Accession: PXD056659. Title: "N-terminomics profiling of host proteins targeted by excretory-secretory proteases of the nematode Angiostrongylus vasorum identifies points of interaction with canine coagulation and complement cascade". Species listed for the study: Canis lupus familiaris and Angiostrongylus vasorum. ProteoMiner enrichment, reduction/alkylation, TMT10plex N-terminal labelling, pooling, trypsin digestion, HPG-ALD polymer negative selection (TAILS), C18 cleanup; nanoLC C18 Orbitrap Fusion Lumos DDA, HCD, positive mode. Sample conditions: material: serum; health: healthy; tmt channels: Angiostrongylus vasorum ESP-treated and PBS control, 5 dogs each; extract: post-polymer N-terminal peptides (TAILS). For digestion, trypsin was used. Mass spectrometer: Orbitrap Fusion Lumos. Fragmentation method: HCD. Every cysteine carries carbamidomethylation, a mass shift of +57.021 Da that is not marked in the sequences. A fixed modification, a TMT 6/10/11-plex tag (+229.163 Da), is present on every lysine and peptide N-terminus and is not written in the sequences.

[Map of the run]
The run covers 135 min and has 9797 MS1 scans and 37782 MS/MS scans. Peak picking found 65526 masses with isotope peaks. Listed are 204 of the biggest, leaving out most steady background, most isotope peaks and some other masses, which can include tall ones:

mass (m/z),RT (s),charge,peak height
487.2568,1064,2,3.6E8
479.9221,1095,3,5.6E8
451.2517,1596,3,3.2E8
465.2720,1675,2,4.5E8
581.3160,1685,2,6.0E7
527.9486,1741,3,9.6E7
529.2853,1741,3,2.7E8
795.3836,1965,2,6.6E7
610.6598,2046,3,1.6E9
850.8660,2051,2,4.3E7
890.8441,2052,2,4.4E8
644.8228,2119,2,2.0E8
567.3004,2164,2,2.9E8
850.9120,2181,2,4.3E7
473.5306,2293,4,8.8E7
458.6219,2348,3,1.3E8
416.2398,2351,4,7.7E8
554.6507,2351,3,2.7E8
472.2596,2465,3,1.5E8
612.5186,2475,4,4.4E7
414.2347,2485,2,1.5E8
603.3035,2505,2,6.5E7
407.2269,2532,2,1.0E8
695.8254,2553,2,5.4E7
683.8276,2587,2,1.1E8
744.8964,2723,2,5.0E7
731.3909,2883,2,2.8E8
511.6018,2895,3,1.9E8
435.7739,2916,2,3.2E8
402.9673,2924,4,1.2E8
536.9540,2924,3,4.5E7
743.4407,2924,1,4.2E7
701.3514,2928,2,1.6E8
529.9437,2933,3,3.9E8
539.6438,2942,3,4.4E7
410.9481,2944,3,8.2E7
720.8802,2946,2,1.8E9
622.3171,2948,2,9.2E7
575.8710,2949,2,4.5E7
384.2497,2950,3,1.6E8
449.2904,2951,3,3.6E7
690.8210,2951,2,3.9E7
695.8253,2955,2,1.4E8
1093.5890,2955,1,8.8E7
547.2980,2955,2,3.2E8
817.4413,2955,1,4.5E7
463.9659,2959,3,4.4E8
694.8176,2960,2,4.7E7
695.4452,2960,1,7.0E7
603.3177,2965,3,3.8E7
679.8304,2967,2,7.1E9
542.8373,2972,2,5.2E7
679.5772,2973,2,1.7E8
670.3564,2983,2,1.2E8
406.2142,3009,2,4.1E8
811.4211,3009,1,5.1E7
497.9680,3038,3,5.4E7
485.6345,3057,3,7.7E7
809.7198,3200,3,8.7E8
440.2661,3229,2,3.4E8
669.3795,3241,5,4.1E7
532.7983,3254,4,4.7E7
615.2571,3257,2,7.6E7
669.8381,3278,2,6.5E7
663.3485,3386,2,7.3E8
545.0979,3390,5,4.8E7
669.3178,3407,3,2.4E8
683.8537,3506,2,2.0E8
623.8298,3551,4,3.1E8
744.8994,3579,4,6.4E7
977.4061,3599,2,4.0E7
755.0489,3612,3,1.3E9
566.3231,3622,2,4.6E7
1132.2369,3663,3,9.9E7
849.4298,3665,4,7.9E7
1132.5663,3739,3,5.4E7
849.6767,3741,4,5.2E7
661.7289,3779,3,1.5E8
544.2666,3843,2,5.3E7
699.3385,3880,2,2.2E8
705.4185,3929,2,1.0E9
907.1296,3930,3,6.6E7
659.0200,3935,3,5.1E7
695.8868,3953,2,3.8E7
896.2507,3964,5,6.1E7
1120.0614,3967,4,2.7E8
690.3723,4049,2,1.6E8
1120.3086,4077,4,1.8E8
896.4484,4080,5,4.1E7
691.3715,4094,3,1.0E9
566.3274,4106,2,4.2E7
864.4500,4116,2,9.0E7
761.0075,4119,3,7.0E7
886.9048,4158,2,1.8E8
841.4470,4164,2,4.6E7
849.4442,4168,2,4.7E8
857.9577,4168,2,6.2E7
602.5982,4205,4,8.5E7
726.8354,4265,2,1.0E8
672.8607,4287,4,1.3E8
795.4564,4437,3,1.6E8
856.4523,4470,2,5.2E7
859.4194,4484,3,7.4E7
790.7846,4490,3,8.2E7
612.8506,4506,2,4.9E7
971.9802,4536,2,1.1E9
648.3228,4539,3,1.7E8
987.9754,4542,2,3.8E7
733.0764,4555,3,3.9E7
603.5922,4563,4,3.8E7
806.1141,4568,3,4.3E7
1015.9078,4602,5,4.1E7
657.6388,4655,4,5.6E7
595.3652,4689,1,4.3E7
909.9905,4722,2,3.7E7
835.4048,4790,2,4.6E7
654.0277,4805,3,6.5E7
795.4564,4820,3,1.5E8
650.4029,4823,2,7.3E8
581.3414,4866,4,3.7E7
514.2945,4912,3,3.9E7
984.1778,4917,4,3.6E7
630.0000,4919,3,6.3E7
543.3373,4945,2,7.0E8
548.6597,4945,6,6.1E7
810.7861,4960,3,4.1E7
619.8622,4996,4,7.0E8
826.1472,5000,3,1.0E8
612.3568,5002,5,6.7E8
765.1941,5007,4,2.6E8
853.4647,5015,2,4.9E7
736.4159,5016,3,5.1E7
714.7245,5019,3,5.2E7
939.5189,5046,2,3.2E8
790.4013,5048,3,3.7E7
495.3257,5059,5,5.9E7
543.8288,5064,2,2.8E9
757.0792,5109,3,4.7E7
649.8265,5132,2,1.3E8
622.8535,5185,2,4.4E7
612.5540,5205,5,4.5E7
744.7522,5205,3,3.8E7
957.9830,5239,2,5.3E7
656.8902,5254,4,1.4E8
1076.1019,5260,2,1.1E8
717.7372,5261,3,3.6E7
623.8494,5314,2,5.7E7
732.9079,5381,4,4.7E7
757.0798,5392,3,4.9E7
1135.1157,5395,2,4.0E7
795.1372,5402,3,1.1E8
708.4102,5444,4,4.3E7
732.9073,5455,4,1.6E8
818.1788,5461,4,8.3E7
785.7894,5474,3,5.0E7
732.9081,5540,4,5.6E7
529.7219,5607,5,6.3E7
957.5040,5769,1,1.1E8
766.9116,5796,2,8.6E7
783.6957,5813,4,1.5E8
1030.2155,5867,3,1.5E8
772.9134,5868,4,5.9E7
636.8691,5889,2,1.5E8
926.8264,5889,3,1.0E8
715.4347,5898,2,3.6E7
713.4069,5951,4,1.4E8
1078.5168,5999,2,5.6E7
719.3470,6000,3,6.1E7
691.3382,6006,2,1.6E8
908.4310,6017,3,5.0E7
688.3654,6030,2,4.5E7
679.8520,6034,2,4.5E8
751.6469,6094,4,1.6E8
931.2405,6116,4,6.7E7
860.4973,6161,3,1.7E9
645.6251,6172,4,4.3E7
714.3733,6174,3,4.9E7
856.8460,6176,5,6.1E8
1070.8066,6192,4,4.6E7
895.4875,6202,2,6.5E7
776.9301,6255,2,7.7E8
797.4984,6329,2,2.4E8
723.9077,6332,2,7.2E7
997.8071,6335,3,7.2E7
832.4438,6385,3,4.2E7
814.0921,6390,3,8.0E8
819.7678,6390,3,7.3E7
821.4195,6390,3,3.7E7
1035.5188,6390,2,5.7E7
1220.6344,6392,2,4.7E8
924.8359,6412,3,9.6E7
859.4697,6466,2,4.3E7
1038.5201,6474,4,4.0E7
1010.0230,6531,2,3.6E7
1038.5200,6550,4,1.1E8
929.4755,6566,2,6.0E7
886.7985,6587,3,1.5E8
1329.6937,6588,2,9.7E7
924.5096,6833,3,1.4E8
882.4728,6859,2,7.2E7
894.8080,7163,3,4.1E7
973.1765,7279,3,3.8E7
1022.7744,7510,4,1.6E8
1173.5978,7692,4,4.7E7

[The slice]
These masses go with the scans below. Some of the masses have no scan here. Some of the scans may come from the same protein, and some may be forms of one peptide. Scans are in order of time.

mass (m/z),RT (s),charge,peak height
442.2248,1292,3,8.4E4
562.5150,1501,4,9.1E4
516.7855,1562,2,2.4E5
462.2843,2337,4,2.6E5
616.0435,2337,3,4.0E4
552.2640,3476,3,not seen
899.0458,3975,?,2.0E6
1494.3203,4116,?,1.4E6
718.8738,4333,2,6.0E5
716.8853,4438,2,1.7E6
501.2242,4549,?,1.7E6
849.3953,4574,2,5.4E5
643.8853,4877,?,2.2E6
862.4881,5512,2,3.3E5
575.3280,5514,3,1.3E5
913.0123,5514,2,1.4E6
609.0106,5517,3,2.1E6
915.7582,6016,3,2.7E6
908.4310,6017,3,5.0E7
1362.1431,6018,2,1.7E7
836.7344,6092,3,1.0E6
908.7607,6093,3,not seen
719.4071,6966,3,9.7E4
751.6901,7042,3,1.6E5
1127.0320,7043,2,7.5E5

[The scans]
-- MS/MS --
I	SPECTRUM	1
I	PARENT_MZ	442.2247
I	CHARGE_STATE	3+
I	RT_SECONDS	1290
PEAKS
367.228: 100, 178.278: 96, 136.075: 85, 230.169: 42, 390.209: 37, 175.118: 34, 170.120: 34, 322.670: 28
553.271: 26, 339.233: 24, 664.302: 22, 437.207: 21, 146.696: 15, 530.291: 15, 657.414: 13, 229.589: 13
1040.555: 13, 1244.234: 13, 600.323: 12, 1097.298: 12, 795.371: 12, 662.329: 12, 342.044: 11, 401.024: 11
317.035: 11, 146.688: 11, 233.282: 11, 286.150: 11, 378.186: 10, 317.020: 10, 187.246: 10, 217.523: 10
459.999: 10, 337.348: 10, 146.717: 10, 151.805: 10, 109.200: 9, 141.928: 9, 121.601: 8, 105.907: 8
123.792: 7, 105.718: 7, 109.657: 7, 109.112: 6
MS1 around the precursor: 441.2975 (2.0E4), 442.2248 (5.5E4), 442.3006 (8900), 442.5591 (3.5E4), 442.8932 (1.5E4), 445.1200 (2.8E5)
Top hit: HYNQYSQR (99%)
From: Fibronectin (FN1, Q28275, Canis lupus)
Fragment matches:
mz,ion
136.08,Y immonium
175.12,y1
230.17,intact tag
286.15,y2-17
322.67,b3^2
339.23,a1
367.23,b1
378.19,b4-17^2
390.21,y3
530.29,b2
553.27,y4
664.30,y5-17
795.37,y6

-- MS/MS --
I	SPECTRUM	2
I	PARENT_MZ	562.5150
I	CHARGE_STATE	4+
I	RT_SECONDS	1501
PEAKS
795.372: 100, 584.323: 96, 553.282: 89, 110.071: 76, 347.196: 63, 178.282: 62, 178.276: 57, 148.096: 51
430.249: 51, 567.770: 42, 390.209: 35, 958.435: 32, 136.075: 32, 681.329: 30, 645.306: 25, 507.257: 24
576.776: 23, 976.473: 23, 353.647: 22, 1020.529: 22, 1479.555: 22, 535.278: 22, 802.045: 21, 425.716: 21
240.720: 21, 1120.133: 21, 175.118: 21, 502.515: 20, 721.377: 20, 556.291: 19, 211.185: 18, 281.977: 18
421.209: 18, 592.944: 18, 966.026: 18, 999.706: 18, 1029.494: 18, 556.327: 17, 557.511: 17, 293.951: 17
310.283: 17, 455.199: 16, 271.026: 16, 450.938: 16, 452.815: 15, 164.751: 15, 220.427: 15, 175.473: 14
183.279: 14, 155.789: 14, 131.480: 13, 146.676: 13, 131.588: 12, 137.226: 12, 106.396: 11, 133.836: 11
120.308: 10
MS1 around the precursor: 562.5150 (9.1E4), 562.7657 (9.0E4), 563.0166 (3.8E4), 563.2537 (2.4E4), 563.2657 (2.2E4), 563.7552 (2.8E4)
Relative to scan 1, the neutral mass is about 922.38 Da heavier. Shared peaks include scan 1's y1, y3 and y6.
Top hit: AEPGHEGSTGHYNQYSQR (99%)
From: Fibronectin (FN1, Q28275, Canis lupus)
Fragment matches:
mz,ion
110.07,H immonium
136.08,Y immonium
175.12,y1
390.21,y3
425.72,b6^2
430.25,b2
455.20,y16^4
556.33,a4
567.77,b10-18^2
576.78,b10^2
584.32,b4
645.31,b11^2
681.33,y5
721.38,b5
795.37,y6
958.44,y7
976.47,b8-18

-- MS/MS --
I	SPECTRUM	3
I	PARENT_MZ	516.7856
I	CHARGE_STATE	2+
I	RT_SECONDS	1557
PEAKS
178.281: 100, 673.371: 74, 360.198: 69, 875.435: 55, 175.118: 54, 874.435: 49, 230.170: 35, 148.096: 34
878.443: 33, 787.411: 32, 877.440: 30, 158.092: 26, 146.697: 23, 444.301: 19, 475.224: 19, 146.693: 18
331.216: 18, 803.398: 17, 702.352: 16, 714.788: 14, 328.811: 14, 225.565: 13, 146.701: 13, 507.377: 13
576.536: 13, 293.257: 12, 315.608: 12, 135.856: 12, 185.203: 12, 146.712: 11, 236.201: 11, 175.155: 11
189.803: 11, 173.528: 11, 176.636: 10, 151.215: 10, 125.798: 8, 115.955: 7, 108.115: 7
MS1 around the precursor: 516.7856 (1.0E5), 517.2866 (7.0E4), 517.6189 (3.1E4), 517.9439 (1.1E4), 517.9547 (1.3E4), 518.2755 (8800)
Top hit: TLNDNAR (99%)
From: Fibronectin (FN1, Q28275, Canis lupus)
Fragment matches:
mz,ion
158.09,y1-17
175.12,y1
230.17,intact tag
331.22,b1
360.20,y3
444.30,b2
475.22,y4
673.37,b4
702.35,y6
787.41,b5

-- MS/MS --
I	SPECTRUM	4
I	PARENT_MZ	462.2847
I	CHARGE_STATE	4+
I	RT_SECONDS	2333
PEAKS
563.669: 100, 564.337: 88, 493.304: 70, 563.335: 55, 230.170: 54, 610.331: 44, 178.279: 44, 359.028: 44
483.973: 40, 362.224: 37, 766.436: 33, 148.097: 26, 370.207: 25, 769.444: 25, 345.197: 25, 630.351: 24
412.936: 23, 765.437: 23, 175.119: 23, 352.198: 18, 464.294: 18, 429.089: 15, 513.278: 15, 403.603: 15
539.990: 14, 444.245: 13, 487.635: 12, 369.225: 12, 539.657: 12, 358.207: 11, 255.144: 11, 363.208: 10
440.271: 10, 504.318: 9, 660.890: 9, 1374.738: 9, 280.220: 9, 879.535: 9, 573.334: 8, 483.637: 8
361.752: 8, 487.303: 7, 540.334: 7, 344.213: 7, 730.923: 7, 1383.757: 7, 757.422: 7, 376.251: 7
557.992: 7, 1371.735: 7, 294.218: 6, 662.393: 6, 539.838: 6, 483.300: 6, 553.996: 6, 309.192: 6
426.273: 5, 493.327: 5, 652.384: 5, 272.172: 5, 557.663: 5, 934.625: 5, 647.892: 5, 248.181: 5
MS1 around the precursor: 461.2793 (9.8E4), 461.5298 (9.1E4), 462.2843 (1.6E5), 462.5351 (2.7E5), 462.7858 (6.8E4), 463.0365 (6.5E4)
Top hit: KYEKPGSPPR (99%)
From: Fibronectin (FN1, Q28275, Canis lupus)
Fragment matches:
mz,ion
175.12,y1
230.17,intact tag
255.14,y2-17
272.17,y2
294.22,b1^2
352.20,y3-17
369.23,y3
412.94,b4^3
440.27,b3^2
464.29,b6^3
493.30,b7^3
513.28,y5
610.33,y6
630.35,y9^2
879.54,b3

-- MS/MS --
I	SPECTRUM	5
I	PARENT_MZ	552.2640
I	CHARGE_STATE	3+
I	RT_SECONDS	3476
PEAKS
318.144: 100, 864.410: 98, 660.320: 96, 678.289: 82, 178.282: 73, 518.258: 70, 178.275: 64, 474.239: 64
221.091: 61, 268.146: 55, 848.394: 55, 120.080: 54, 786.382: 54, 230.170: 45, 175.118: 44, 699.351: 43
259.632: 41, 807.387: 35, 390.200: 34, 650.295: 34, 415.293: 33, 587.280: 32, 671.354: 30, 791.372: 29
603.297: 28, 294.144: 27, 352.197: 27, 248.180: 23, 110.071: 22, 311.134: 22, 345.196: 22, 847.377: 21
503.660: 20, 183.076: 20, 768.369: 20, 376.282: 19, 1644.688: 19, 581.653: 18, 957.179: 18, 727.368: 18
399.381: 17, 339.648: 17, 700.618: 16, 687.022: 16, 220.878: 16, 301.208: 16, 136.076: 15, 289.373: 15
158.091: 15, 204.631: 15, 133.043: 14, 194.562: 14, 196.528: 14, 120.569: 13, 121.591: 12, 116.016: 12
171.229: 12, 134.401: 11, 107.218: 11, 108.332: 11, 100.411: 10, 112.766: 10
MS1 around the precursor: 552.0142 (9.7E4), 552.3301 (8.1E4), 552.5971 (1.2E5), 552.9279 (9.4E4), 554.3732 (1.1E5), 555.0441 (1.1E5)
Top hit: CQCLGFGSGHFR (99%)
From: Fibronectin (FN1, Q28275, Canis lupus)
Fragment matches:
mz,ion
110.07,H immonium
120.08,F immonium
133.04,C(cam) immonium
158.09,y1-17
175.12,y1
230.17,intact tag
390.20,b1
518.26,b2
603.30,y5
650.30,a3
660.32,y6
678.29,b3
791.37,b4
807.39,y7
847.38,y8-17
848.39,b5
864.41,y8

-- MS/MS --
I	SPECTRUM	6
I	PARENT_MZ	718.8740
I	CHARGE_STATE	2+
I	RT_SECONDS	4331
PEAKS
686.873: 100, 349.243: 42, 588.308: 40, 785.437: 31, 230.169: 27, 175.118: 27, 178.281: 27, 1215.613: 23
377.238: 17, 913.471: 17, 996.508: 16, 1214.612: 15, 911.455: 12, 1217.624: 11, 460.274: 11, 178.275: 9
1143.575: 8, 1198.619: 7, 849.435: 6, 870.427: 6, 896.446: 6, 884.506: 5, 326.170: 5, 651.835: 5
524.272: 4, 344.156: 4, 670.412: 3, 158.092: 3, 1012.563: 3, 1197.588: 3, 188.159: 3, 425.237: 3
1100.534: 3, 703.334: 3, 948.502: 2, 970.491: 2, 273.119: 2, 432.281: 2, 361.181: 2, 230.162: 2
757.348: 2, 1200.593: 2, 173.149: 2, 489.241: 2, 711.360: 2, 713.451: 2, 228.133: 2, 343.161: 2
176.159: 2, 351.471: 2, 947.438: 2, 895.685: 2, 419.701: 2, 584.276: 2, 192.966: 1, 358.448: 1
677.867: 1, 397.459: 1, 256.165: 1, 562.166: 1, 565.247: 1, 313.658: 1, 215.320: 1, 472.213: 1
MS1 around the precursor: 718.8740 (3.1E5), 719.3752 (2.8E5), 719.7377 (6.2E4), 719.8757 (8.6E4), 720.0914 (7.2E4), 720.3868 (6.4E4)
Top hit: FM(ox)PLDVQADR (99%)
From: Fibronectin (FN1, Q28275, Canis lupus)
Fragment matches:
mz,ion
158.09,y1-17
175.12,y1
230.17,intact tag
273.12,y2-17
326.17,PLD internal
343.16,DVQ internal
344.16,y3-17
349.24,a1
361.18,y3
377.24,b1
425.24,PLDV internal
460.27,b2-64
472.21,y4-17
489.24,y4
524.27,b2
588.31,y5
670.41,b4-64
686.87,prec-64^2
703.33,y6
785.44,b5-64
849.44,b5
884.51,b6-64
896.45,y8-17
913.47,y8
948.50,b6
996.51,y9-64
1012.56,b7-64
1198.62,b9-64

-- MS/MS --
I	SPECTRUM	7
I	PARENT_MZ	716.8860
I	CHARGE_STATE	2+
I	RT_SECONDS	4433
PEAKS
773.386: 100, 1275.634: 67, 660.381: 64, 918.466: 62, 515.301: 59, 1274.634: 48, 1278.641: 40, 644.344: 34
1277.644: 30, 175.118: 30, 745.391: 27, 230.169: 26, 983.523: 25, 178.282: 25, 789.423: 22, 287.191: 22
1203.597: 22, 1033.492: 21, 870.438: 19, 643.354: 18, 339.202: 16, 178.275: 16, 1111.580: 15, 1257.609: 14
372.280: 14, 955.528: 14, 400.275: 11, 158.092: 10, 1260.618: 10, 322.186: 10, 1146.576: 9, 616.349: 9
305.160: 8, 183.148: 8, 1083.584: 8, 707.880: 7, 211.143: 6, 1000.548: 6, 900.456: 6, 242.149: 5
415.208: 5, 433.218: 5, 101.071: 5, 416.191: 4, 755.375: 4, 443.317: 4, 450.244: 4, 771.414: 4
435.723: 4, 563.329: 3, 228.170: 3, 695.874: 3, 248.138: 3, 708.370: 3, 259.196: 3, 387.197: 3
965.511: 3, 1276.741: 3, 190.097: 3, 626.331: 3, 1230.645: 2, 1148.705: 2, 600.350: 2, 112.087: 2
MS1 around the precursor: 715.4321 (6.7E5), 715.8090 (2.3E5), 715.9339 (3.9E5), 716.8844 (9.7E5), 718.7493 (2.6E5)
Top hit: GIDEEPLQFR (99%)
From: Fibronectin (FN1, Q28275, Canis lupus)
Fragment matches:
mz,ion
101.07,Q immonium
112.09,R-17 immonium
158.09,y1-17
175.12,y1
183.15,PL-28 internal
211.14,PL internal
230.17,intact tag
242.15,LQ internal
259.20,a1
287.19,b1
305.16,y2-17
322.19,y2
339.20,PLQ internal
372.28,a2
400.28,b2
433.22,y3-17
450.24,y3
515.30,b3
563.33,y4
616.35,a4
626.33,b4-18
643.35,y5-17
644.34,b4
660.38,y5
707.88,prec-18^2
708.37,prec-17^2
745.39,a5
755.38,b5-18
771.41,y6-18
773.39,b5
789.42,y6
870.44,b6
900.46,y7-18
918.47,y7
955.53,a7
965.51,b7-18
983.52,b7
1033.49,y8
1083.58,a8
1111.58,b8
1146.58,y9

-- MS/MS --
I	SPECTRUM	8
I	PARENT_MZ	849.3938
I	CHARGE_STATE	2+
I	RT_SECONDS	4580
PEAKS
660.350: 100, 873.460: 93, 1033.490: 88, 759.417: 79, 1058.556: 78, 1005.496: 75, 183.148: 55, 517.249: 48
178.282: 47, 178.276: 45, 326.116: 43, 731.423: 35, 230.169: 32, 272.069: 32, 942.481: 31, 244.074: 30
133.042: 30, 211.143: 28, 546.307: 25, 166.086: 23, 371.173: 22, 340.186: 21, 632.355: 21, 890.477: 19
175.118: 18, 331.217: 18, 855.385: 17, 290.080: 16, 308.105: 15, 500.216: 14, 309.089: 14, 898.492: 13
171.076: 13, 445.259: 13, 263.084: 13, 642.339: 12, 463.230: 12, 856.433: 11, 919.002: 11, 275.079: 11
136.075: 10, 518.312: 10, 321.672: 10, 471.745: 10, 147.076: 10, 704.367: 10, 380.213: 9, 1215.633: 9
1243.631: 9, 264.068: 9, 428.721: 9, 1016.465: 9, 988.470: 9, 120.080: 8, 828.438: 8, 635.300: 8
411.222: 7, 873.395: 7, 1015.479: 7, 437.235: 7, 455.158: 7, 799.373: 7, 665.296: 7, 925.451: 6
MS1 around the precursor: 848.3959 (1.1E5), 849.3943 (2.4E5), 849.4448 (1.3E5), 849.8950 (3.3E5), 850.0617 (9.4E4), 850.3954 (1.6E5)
Top hit: TNTNVNCPIECF (99%)
From: Fibronectin (FN1, Q28275, Canis lupus)
Fragment matches:
mz,ion
120.08,F immonium
133.04,C(cam) immonium
166.09,y1
230.17,intact tag
308.11,y2-18
326.12,y2
331.22,b1
340.19,PIE internal
371.17,CPI internal
445.26,b2
455.16,y3
500.22,CPIE internal
518.31,a3
546.31,b3
632.36,a4
642.34,b4-18
660.35,b4
665.30,y5
731.42,a5
759.42,b5
856.43,b6-17
873.46,b6
1005.50,a7
1015.48,b7-18
1016.47,b7-17
1033.49,b7
1215.63,a9
1243.63,b9

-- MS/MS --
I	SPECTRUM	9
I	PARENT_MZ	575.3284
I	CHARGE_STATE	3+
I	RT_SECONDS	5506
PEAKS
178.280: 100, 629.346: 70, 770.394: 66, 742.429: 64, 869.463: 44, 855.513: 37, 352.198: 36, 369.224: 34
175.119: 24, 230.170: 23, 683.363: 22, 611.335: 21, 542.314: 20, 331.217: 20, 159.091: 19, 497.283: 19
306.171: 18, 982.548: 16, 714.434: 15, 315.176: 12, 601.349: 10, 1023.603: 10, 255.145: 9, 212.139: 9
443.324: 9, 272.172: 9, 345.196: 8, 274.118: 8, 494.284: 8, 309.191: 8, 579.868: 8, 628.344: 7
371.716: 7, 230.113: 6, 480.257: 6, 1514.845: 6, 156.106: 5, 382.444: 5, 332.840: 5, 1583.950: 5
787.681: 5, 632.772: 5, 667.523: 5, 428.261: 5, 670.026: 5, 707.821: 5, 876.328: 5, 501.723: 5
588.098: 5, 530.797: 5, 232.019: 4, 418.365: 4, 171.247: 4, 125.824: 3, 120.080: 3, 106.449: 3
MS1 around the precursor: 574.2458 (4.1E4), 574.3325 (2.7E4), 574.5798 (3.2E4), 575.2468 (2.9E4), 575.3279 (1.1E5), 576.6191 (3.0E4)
Top hit: TPNSLLVSWQPPR (99%)
From: Fibronectin (FN1, Q28275, Canis lupus)
Fragment matches:
mz,ion
159.09,W immonium
175.12,y1
230.17,intact tag
255.15,y2-17
272.17,y2
274.12,SW internal
331.22,b1
352.20,y3-17
369.22,y3
480.26,y4-17
497.28,y4
542.31,b3
601.35,a4
611.34,b4-18
629.35,b4
683.36,y5
714.43,a5
742.43,b5
770.39,y6
855.51,b6
869.46,y7
982.55,y8
1023.60,b8-18

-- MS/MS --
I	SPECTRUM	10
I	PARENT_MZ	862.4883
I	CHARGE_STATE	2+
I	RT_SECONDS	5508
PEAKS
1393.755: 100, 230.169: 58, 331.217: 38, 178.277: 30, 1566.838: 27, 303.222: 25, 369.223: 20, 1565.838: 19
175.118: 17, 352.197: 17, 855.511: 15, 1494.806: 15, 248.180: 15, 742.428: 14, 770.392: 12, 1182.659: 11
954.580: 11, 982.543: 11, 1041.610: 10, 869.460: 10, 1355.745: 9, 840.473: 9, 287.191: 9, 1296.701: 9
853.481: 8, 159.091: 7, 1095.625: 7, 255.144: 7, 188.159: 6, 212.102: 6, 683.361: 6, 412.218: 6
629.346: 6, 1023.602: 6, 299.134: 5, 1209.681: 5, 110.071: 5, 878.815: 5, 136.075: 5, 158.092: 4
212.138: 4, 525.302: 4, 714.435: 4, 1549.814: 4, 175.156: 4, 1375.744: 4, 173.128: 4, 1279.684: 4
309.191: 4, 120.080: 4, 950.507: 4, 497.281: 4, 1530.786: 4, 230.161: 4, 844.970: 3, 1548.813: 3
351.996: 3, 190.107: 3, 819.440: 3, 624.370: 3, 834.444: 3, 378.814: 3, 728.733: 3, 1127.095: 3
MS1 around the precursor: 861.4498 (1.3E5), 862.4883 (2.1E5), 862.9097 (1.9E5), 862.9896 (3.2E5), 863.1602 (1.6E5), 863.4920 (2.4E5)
The same neutral mass as scan 9, in a different charge state and at about the same time. Shared peaks include scan 9's b6, y1, y3, y4, y5, y6, y7 and y8.
Top hit: TPNSLLVSWQPPR (99%)
From: Fibronectin (FN1, Q28275, Canis lupus)
Fragment matches:
mz,ion
158.09,y1-17
159.09,W immonium
175.12,y1
212.10,PN internal
230.17,intact tag
255.14,y2-17
299.13,PNS internal
303.22,a1
331.22,b1
352.20,y3-17
369.22,y3
412.22,PNSL internal
497.28,y4
525.30,PNSLL internal
624.37,PNSLLV internal
629.35,b4
683.36,y5
714.44,a5
742.43,b5
770.39,y6
853.48,prec-18^2
855.51,b6
869.46,y7
954.58,b7
982.54,y8
1023.60,b8-18
1041.61,b8
1095.63,y9
1182.66,y10
1209.68,b9-18
1279.68,y11-17
1296.70,y11
1355.75,b10
1375.74,y12-18
1393.76,y12

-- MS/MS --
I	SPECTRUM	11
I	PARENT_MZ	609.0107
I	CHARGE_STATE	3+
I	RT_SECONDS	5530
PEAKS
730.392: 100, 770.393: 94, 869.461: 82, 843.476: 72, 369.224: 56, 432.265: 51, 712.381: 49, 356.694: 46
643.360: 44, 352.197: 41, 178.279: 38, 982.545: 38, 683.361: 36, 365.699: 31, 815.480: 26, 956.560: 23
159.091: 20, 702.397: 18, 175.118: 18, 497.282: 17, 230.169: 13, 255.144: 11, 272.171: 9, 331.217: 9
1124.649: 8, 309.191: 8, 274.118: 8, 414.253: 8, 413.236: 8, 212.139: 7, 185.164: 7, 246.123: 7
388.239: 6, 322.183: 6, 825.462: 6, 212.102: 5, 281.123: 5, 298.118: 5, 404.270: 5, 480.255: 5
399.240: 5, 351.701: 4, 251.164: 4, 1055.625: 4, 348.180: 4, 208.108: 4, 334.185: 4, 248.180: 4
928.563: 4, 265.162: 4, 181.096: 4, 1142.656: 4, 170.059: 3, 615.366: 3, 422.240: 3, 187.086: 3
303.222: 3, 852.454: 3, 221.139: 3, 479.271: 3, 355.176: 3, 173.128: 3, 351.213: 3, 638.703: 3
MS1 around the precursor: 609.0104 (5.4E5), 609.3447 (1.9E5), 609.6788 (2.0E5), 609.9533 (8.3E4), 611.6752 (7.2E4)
Compared with scan 9, this peptide measures about 101.05 Da heavier. The peaks in common include scan 9's y1, y2, y3, y4, y5, y6, y7 and y8. Moved by the same mass: that scan's b3 to 643.36 (b4 here), b4 to 730.39 (b5 here), b5 to 843.48 (b6 here), b6 to 956.56 (b7 here).
Top hit: TTPNSLLVSWQPPR (99%)
From: Fibronectin (FN1, Q28275, Canis lupus)
Fragment matches:
mz,ion
159.09,W immonium
175.12,y1
212.10,PN internal
230.17,intact tag
246.12,SW-28 internal
255.14,y2-17
272.17,y2
274.12,SW internal
303.22,a1
331.22,b1
351.21,y3-18
352.20,y3-17
369.22,y3
404.27,a2
414.25,b2-18
432.27,b2
479.27,y4-18
480.26,y4-17
497.28,y4
615.37,a4
643.36,b4
683.36,y5
702.40,a5
712.38,b5-18
730.39,b5
770.39,y6
815.48,a6
825.46,b6-18
843.48,b6
869.46,y7
928.56,a7
956.56,b7
982.55,y8
1055.63,b8
1124.65,b9-18
1142.66,b9

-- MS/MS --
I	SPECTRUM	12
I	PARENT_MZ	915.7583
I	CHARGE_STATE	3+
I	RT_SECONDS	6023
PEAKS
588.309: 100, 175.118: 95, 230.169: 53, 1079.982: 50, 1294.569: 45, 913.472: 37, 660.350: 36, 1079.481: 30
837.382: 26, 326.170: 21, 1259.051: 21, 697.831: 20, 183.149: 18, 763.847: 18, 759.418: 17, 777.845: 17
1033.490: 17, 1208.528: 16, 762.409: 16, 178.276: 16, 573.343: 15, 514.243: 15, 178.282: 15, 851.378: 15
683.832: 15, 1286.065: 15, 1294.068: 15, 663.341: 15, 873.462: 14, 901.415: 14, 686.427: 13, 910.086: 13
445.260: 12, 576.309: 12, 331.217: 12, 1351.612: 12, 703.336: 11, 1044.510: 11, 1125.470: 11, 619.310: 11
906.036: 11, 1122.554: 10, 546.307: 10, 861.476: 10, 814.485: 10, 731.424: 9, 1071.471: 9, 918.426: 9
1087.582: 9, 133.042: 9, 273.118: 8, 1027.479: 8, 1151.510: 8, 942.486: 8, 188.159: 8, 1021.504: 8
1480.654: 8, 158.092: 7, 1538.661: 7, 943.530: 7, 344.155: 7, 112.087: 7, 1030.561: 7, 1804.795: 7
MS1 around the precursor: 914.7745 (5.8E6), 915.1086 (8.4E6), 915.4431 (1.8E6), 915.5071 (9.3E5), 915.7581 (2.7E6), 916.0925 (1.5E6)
Against scan 8, the neutral mass is about 1047.48 Da heavier. The peaks in common include that scan's b1, b2, b3, b4, b5, b6 and b7.
Top hit: TNTNVNCPIECFMPLDVQADR + a sodium ion in place of a proton (+21.982 Da) (site open) (90%)
From: Fibronectin (FN1, Q28275, Canis lupus)
Fragment matches:
mz,ion
112.09,R-17 immonium
133.04,C(cam) immonium
158.09,y1-17
175.12,y1
230.17,intact tag
273.12,y2-17
326.17,PLD internal
331.22,b1
344.16,y3-17
445.26,b2
514.24,y9-17^2
546.31,b3
588.31,y5
660.35,b4
703.34,y6
731.42,a5
759.42,b5
873.46,b6
910.09,prec-17^3
913.47,y8
1027.48,y9-17
1033.49,b7
1044.51,y9
1351.61,y11

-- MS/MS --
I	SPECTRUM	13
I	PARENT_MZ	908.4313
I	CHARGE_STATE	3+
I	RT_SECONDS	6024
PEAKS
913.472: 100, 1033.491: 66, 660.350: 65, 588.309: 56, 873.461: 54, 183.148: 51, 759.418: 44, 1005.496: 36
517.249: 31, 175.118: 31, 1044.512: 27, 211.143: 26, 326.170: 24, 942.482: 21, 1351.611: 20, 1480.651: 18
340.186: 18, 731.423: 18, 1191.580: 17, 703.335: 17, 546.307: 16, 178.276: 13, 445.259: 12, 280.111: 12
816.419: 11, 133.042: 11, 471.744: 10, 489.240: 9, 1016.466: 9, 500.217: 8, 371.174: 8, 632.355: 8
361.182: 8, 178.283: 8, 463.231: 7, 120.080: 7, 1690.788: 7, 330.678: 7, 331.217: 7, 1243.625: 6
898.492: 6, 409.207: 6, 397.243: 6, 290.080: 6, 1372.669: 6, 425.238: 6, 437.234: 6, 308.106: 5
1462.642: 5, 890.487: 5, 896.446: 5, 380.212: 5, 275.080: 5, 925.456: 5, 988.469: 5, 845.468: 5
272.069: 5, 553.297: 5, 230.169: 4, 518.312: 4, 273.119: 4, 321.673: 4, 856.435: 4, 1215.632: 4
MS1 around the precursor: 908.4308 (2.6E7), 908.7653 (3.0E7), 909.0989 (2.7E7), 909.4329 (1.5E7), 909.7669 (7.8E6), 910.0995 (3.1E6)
Relative to scan 12, the neutral mass is about 21.98 Da lighter. The peaks in common include scan 12's b6, b7, y1, y5, y6, y8, y9 and y11.
Top hit: TNTNVNCPIECFMPLDVQADR (99%)
From: Fibronectin (FN1, Q28275, Canis lupus)
Fragment matches:
mz,ion
120.08,F immonium
133.04,C(cam) immonium
175.12,y1
183.15,PI-28 internal
211.14,PI internal
230.17,intact tag
272.07,EC-18 internal
273.12,y2-17
275.08,NC internal
280.11,CF-28 internal
290.08,EC internal
308.11,CF internal
326.17,PLD internal
331.22,b1
340.19,PIE internal
361.18,y3
371.17,CPI internal
425.24,PLDV internal
445.26,b2
489.24,y4
500.22,CPIE internal
518.31,a3
546.31,b3
553.30,PLDVQ internal
588.31,y5
632.36,a4
660.35,b4
703.34,y6
731.42,a5
759.42,b5
816.42,y7
845.47,a6
856.44,b6-17
873.46,b6
896.45,y8-17
913.47,y8
1005.50,a7
1016.47,b7-17
1033.49,b7
1044.51,y9
1191.58,y10
1215.63,a9
1243.63,b9
1351.61,y11
1372.67,b10
1462.64,y12-18
1480.65,y12
1690.79,y14

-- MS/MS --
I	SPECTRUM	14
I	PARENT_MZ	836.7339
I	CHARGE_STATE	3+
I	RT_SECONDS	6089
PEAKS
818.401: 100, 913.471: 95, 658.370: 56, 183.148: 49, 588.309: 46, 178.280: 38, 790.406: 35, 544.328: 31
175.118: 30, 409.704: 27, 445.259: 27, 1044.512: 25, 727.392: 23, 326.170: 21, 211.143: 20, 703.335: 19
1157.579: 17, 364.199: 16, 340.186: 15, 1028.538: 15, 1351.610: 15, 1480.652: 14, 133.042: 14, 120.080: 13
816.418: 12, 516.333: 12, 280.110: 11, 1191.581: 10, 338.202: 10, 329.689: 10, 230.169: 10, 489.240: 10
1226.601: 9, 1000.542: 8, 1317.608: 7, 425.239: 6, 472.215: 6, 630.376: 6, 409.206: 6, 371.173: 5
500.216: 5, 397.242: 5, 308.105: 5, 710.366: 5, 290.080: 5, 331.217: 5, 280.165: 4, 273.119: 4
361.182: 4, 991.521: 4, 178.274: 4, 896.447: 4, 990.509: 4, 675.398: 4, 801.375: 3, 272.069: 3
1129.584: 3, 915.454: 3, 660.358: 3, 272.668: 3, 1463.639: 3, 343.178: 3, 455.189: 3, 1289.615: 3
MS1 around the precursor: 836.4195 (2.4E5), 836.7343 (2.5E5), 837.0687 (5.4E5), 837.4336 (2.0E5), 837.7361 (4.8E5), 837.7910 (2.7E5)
Against scan 13, the neutral mass is about 215.09 Da lighter. Recurring here: that scan's y5, y6, y7, y8, y9, y10, y11 and y12. Shifted by that mass: that scan's b5 to 544.33 (b3 here), b6 to 658.37 (b4 here), b7 to 818.40 (b5 here), b9 to 1028.54 (b7 here), b10 to 1157.58 (b8 here).
Top hit: TNVNCPIECFMPLDVQADR (99%)
From: Fibronectin (FN1, Q28275, Canis lupus)
Fragment matches:
mz,ion
120.08,F immonium
133.04,C(cam) immonium
175.12,y1
183.15,PI-28 internal
211.14,PI internal
230.17,intact tag
272.07,EC-18 internal
273.12,y2-17
280.11,CF-28 internal
290.08,EC internal
308.11,CF internal
326.17,PLD internal
331.22,b1
340.19,PIE internal
361.18,y3
371.17,CPI internal
425.24,PLDV internal
445.26,b2
472.22,y4-17
489.24,y4
500.22,CPIE internal
516.33,a3
544.33,b3
588.31,y5
630.38,a4
658.37,b4
703.34,y6
790.41,a5
801.38,b5-17
816.42,y7
818.40,b5
896.45,y8-17
913.47,y8
915.45,b6
1000.54,a7
1028.54,b7
1044.51,y9
1129.58,a8
1157.58,b8
1191.58,y10
1289.62,a9
1317.61,b9
1351.61,y11
1480.65,y12

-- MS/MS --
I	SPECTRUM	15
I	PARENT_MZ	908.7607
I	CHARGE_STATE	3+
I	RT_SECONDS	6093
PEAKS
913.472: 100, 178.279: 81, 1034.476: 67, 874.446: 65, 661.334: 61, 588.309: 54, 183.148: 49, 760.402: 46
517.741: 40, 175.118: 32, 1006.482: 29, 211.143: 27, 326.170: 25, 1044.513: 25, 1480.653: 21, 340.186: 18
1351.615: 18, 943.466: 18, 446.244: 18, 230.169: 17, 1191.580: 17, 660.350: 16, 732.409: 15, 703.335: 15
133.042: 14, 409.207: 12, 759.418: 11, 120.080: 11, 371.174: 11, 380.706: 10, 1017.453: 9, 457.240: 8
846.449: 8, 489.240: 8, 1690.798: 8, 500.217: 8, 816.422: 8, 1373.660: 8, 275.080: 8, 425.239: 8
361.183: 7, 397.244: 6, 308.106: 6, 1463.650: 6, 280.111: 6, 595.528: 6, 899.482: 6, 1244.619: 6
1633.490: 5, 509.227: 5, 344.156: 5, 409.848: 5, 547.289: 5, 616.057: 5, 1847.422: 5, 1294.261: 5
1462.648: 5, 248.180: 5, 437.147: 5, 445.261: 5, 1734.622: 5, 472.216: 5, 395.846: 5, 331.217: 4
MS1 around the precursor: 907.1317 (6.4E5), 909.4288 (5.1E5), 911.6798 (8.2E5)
Compared with scan 13, this peptide measures about 0.99 Da heavier. Recurring here: that scan's y6, y7, y8, y9, y10, y11, y12 and y14. Moved by the same mass: scan 13's b2 to 446.24, b3 to 547.29, b4 to 661.33, b5 to 760.40, b6 to 874.45.
Top hit: TN(deam)TNVNCPIECFMPLDVQADR (95%)
From: Fibronectin (FN1, Q28275, Canis lupus)
Fragment matches:
mz,ion
120.08,F immonium
133.04,C(cam) immonium
175.12,y1
183.15,PI-28 internal
211.14,PI internal
230.17,intact tag
275.08,NC internal
280.11,CF-28 internal
308.11,CF internal
326.17,PLD internal
331.22,b1
340.19,PIE internal
344.16,y3-17
361.18,y3
371.17,CPI internal
425.24,PLDV internal
437.15,ECF internal
446.24,b2
457.24,y8^2
472.22,y4-17
489.24,y4
500.22,CPIE internal
547.29,b3
588.31,y5
661.33,b4
703.34,y6
732.41,a5
760.40,b5
816.42,y7
846.45,a6
874.45,b6
913.47,y8
1006.48,a7
1017.45,b7-17
1034.48,b7
1044.51,y9
1191.58,y10
1244.62,b9
1351.62,y11
1373.66,b10
1462.65,y12-18
1463.65,y12-18 13C
1480.65,y12
1690.80,y14

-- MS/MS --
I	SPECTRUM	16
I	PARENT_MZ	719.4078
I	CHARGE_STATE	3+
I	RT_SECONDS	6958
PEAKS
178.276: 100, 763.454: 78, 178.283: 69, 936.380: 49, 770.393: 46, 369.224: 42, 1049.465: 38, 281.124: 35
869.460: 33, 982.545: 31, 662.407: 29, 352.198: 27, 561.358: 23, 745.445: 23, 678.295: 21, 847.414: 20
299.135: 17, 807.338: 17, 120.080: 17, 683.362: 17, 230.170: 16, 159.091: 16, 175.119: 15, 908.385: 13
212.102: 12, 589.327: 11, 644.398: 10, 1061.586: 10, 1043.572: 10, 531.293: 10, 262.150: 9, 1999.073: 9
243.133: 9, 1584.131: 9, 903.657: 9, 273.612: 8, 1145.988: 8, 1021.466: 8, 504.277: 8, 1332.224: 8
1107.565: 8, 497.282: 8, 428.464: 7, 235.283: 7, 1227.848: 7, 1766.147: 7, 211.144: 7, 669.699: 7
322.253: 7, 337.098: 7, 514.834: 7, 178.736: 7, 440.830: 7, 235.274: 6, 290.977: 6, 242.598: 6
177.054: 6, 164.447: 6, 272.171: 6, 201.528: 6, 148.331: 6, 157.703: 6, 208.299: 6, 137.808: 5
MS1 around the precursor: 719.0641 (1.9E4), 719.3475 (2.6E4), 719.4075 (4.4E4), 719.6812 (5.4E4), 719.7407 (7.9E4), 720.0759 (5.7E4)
Relative to scan 11, the neutral mass is about 331.19 Da heavier. Recurring here: scan 11's y1, y2, y3, y4, y5, y6, y7 and y8. Shifted by that mass: that scan's b1 to 662.41 (b4 here), b2 to 763.45 (b5 here), b5 to 1061.59 (b8 here).
Top hit: FLATTPNSLLVSWQPPR (99%)
From: Fibronectin (FN1, Q28275, Canis lupus)
Fragment matches:
mz,ion
120.08,F immonium
159.09,W immonium
175.12,y1
212.10,PN internal
230.17,intact tag
272.17,y2
281.12,PNS-18 internal
299.14,PNS internal
352.20,y3-17
369.22,y3
497.28,y4
561.36,b3
644.40,b4-18
662.41,b4
683.36,y5
745.45,b5-18
763.45,b5
770.39,y6
869.46,y7
982.55,y8
1043.57,b8-18
1061.59,b8

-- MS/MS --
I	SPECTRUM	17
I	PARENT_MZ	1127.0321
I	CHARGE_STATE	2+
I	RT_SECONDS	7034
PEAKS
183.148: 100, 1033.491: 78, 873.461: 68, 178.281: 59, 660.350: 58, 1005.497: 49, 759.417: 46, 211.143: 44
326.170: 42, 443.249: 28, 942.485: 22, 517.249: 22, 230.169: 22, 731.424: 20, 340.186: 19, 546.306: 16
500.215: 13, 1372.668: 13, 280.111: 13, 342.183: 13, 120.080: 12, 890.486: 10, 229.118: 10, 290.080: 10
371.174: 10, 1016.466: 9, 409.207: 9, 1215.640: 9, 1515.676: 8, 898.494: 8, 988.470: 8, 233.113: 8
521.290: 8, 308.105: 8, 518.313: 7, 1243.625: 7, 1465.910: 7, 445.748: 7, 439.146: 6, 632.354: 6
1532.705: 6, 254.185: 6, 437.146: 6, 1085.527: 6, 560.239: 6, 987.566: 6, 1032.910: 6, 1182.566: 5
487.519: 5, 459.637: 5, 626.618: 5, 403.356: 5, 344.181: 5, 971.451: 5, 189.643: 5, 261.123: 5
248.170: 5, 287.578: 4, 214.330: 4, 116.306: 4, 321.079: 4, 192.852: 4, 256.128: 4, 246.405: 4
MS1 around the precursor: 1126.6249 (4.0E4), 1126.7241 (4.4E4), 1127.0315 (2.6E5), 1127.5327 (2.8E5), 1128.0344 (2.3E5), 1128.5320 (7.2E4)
Against scan 13, this peptide measures about 470.22 Da lighter. The peaks in common include scan 13's b3, b4, b5, b6, b7, b9 and b10. Moved by the same mass: that scan's y6 to 233.11 (y2 here), y8 to 443.25 (y4 here).
Top hit: TNTNVNCPIECFMPLDV (99%)
From: Fibronectin (FN1, Q28275, Canis lupus)
Fragment matches:
mz,ion
120.08,F immonium
230.17,intact tag
233.11,y2
326.17,PLD internal
340.19,PIE internal
342.18,MPL internal
371.17,CPI internal
437.15,ECF internal
439.15,CFM internal
443.25,y4
500.22,CPIE internal
518.31,a3
546.31,b3
632.35,a4
660.35,b4
731.42,a5
759.42,b5
873.46,b6
1005.50,a7
1016.47,b7-17
1033.49,b7
1215.64,a9
1243.63,b9
1372.67,b10
1515.68,b11-17
1532.71,b11

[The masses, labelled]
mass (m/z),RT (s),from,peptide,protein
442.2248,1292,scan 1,HYNQYSQR,FN1
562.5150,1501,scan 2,AEPGHEGSTGHYNQYSQR,FN1
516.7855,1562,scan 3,TLNDNAR,FN1
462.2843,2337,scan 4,KYEKPGSPPR,FN1
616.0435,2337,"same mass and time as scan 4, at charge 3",KYEKPGSPPR,FN1
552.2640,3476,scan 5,CQCLGFGSGHFR,FN1
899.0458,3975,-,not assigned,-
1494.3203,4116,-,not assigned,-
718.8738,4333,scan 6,FM(ox)PLDVQADR,FN1
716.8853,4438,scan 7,GIDEEPLQFR,FN1
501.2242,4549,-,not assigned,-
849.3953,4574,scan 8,TNTNVNCPIECF,FN1
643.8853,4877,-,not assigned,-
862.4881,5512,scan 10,TPNSLLVSWQPPR,FN1
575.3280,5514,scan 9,TPNSLLVSWQPPR,FN1
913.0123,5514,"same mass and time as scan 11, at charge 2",TTPNSLLVSWQPPR,FN1
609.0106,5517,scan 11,TTPNSLLVSWQPPR,FN1
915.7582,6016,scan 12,"TNTNVNCPIECFMPLDVQADR and a sodium ion in place of a proton (+21.982 Da), position not fixed by the fragments",FN1
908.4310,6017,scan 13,TNTNVNCPIECFMPLDVQADR,FN1
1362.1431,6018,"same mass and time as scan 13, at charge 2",TNTNVNCPIECFMPLDVQADR,FN1
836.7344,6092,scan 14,TNVNCPIECFMPLDVQADR,FN1
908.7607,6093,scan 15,TN(deam)TNVNCPIECFMPLDVQADR,FN1
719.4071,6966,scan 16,FLATTPNSLLVSWQPPR,FN1
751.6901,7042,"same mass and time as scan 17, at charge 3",TNTNVNCPIECFMPLDV,FN1
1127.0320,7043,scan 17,TNTNVNCPIECFMPLDV,FN1

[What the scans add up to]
- Scans 1, 2, 3, 4, 5, 6, 7, 8, 9, 10, 11, 12, 13, 14, 15, 16 and 17: 14 peptides of Fibronectin (FN1, Q28275, Canis lupus). These scans cover residues 1834-1840, 1865-1881, 1890-1899, 1974-1983, 2056-2067, 2161-2178 and 2183-2203 of its 2208 residues.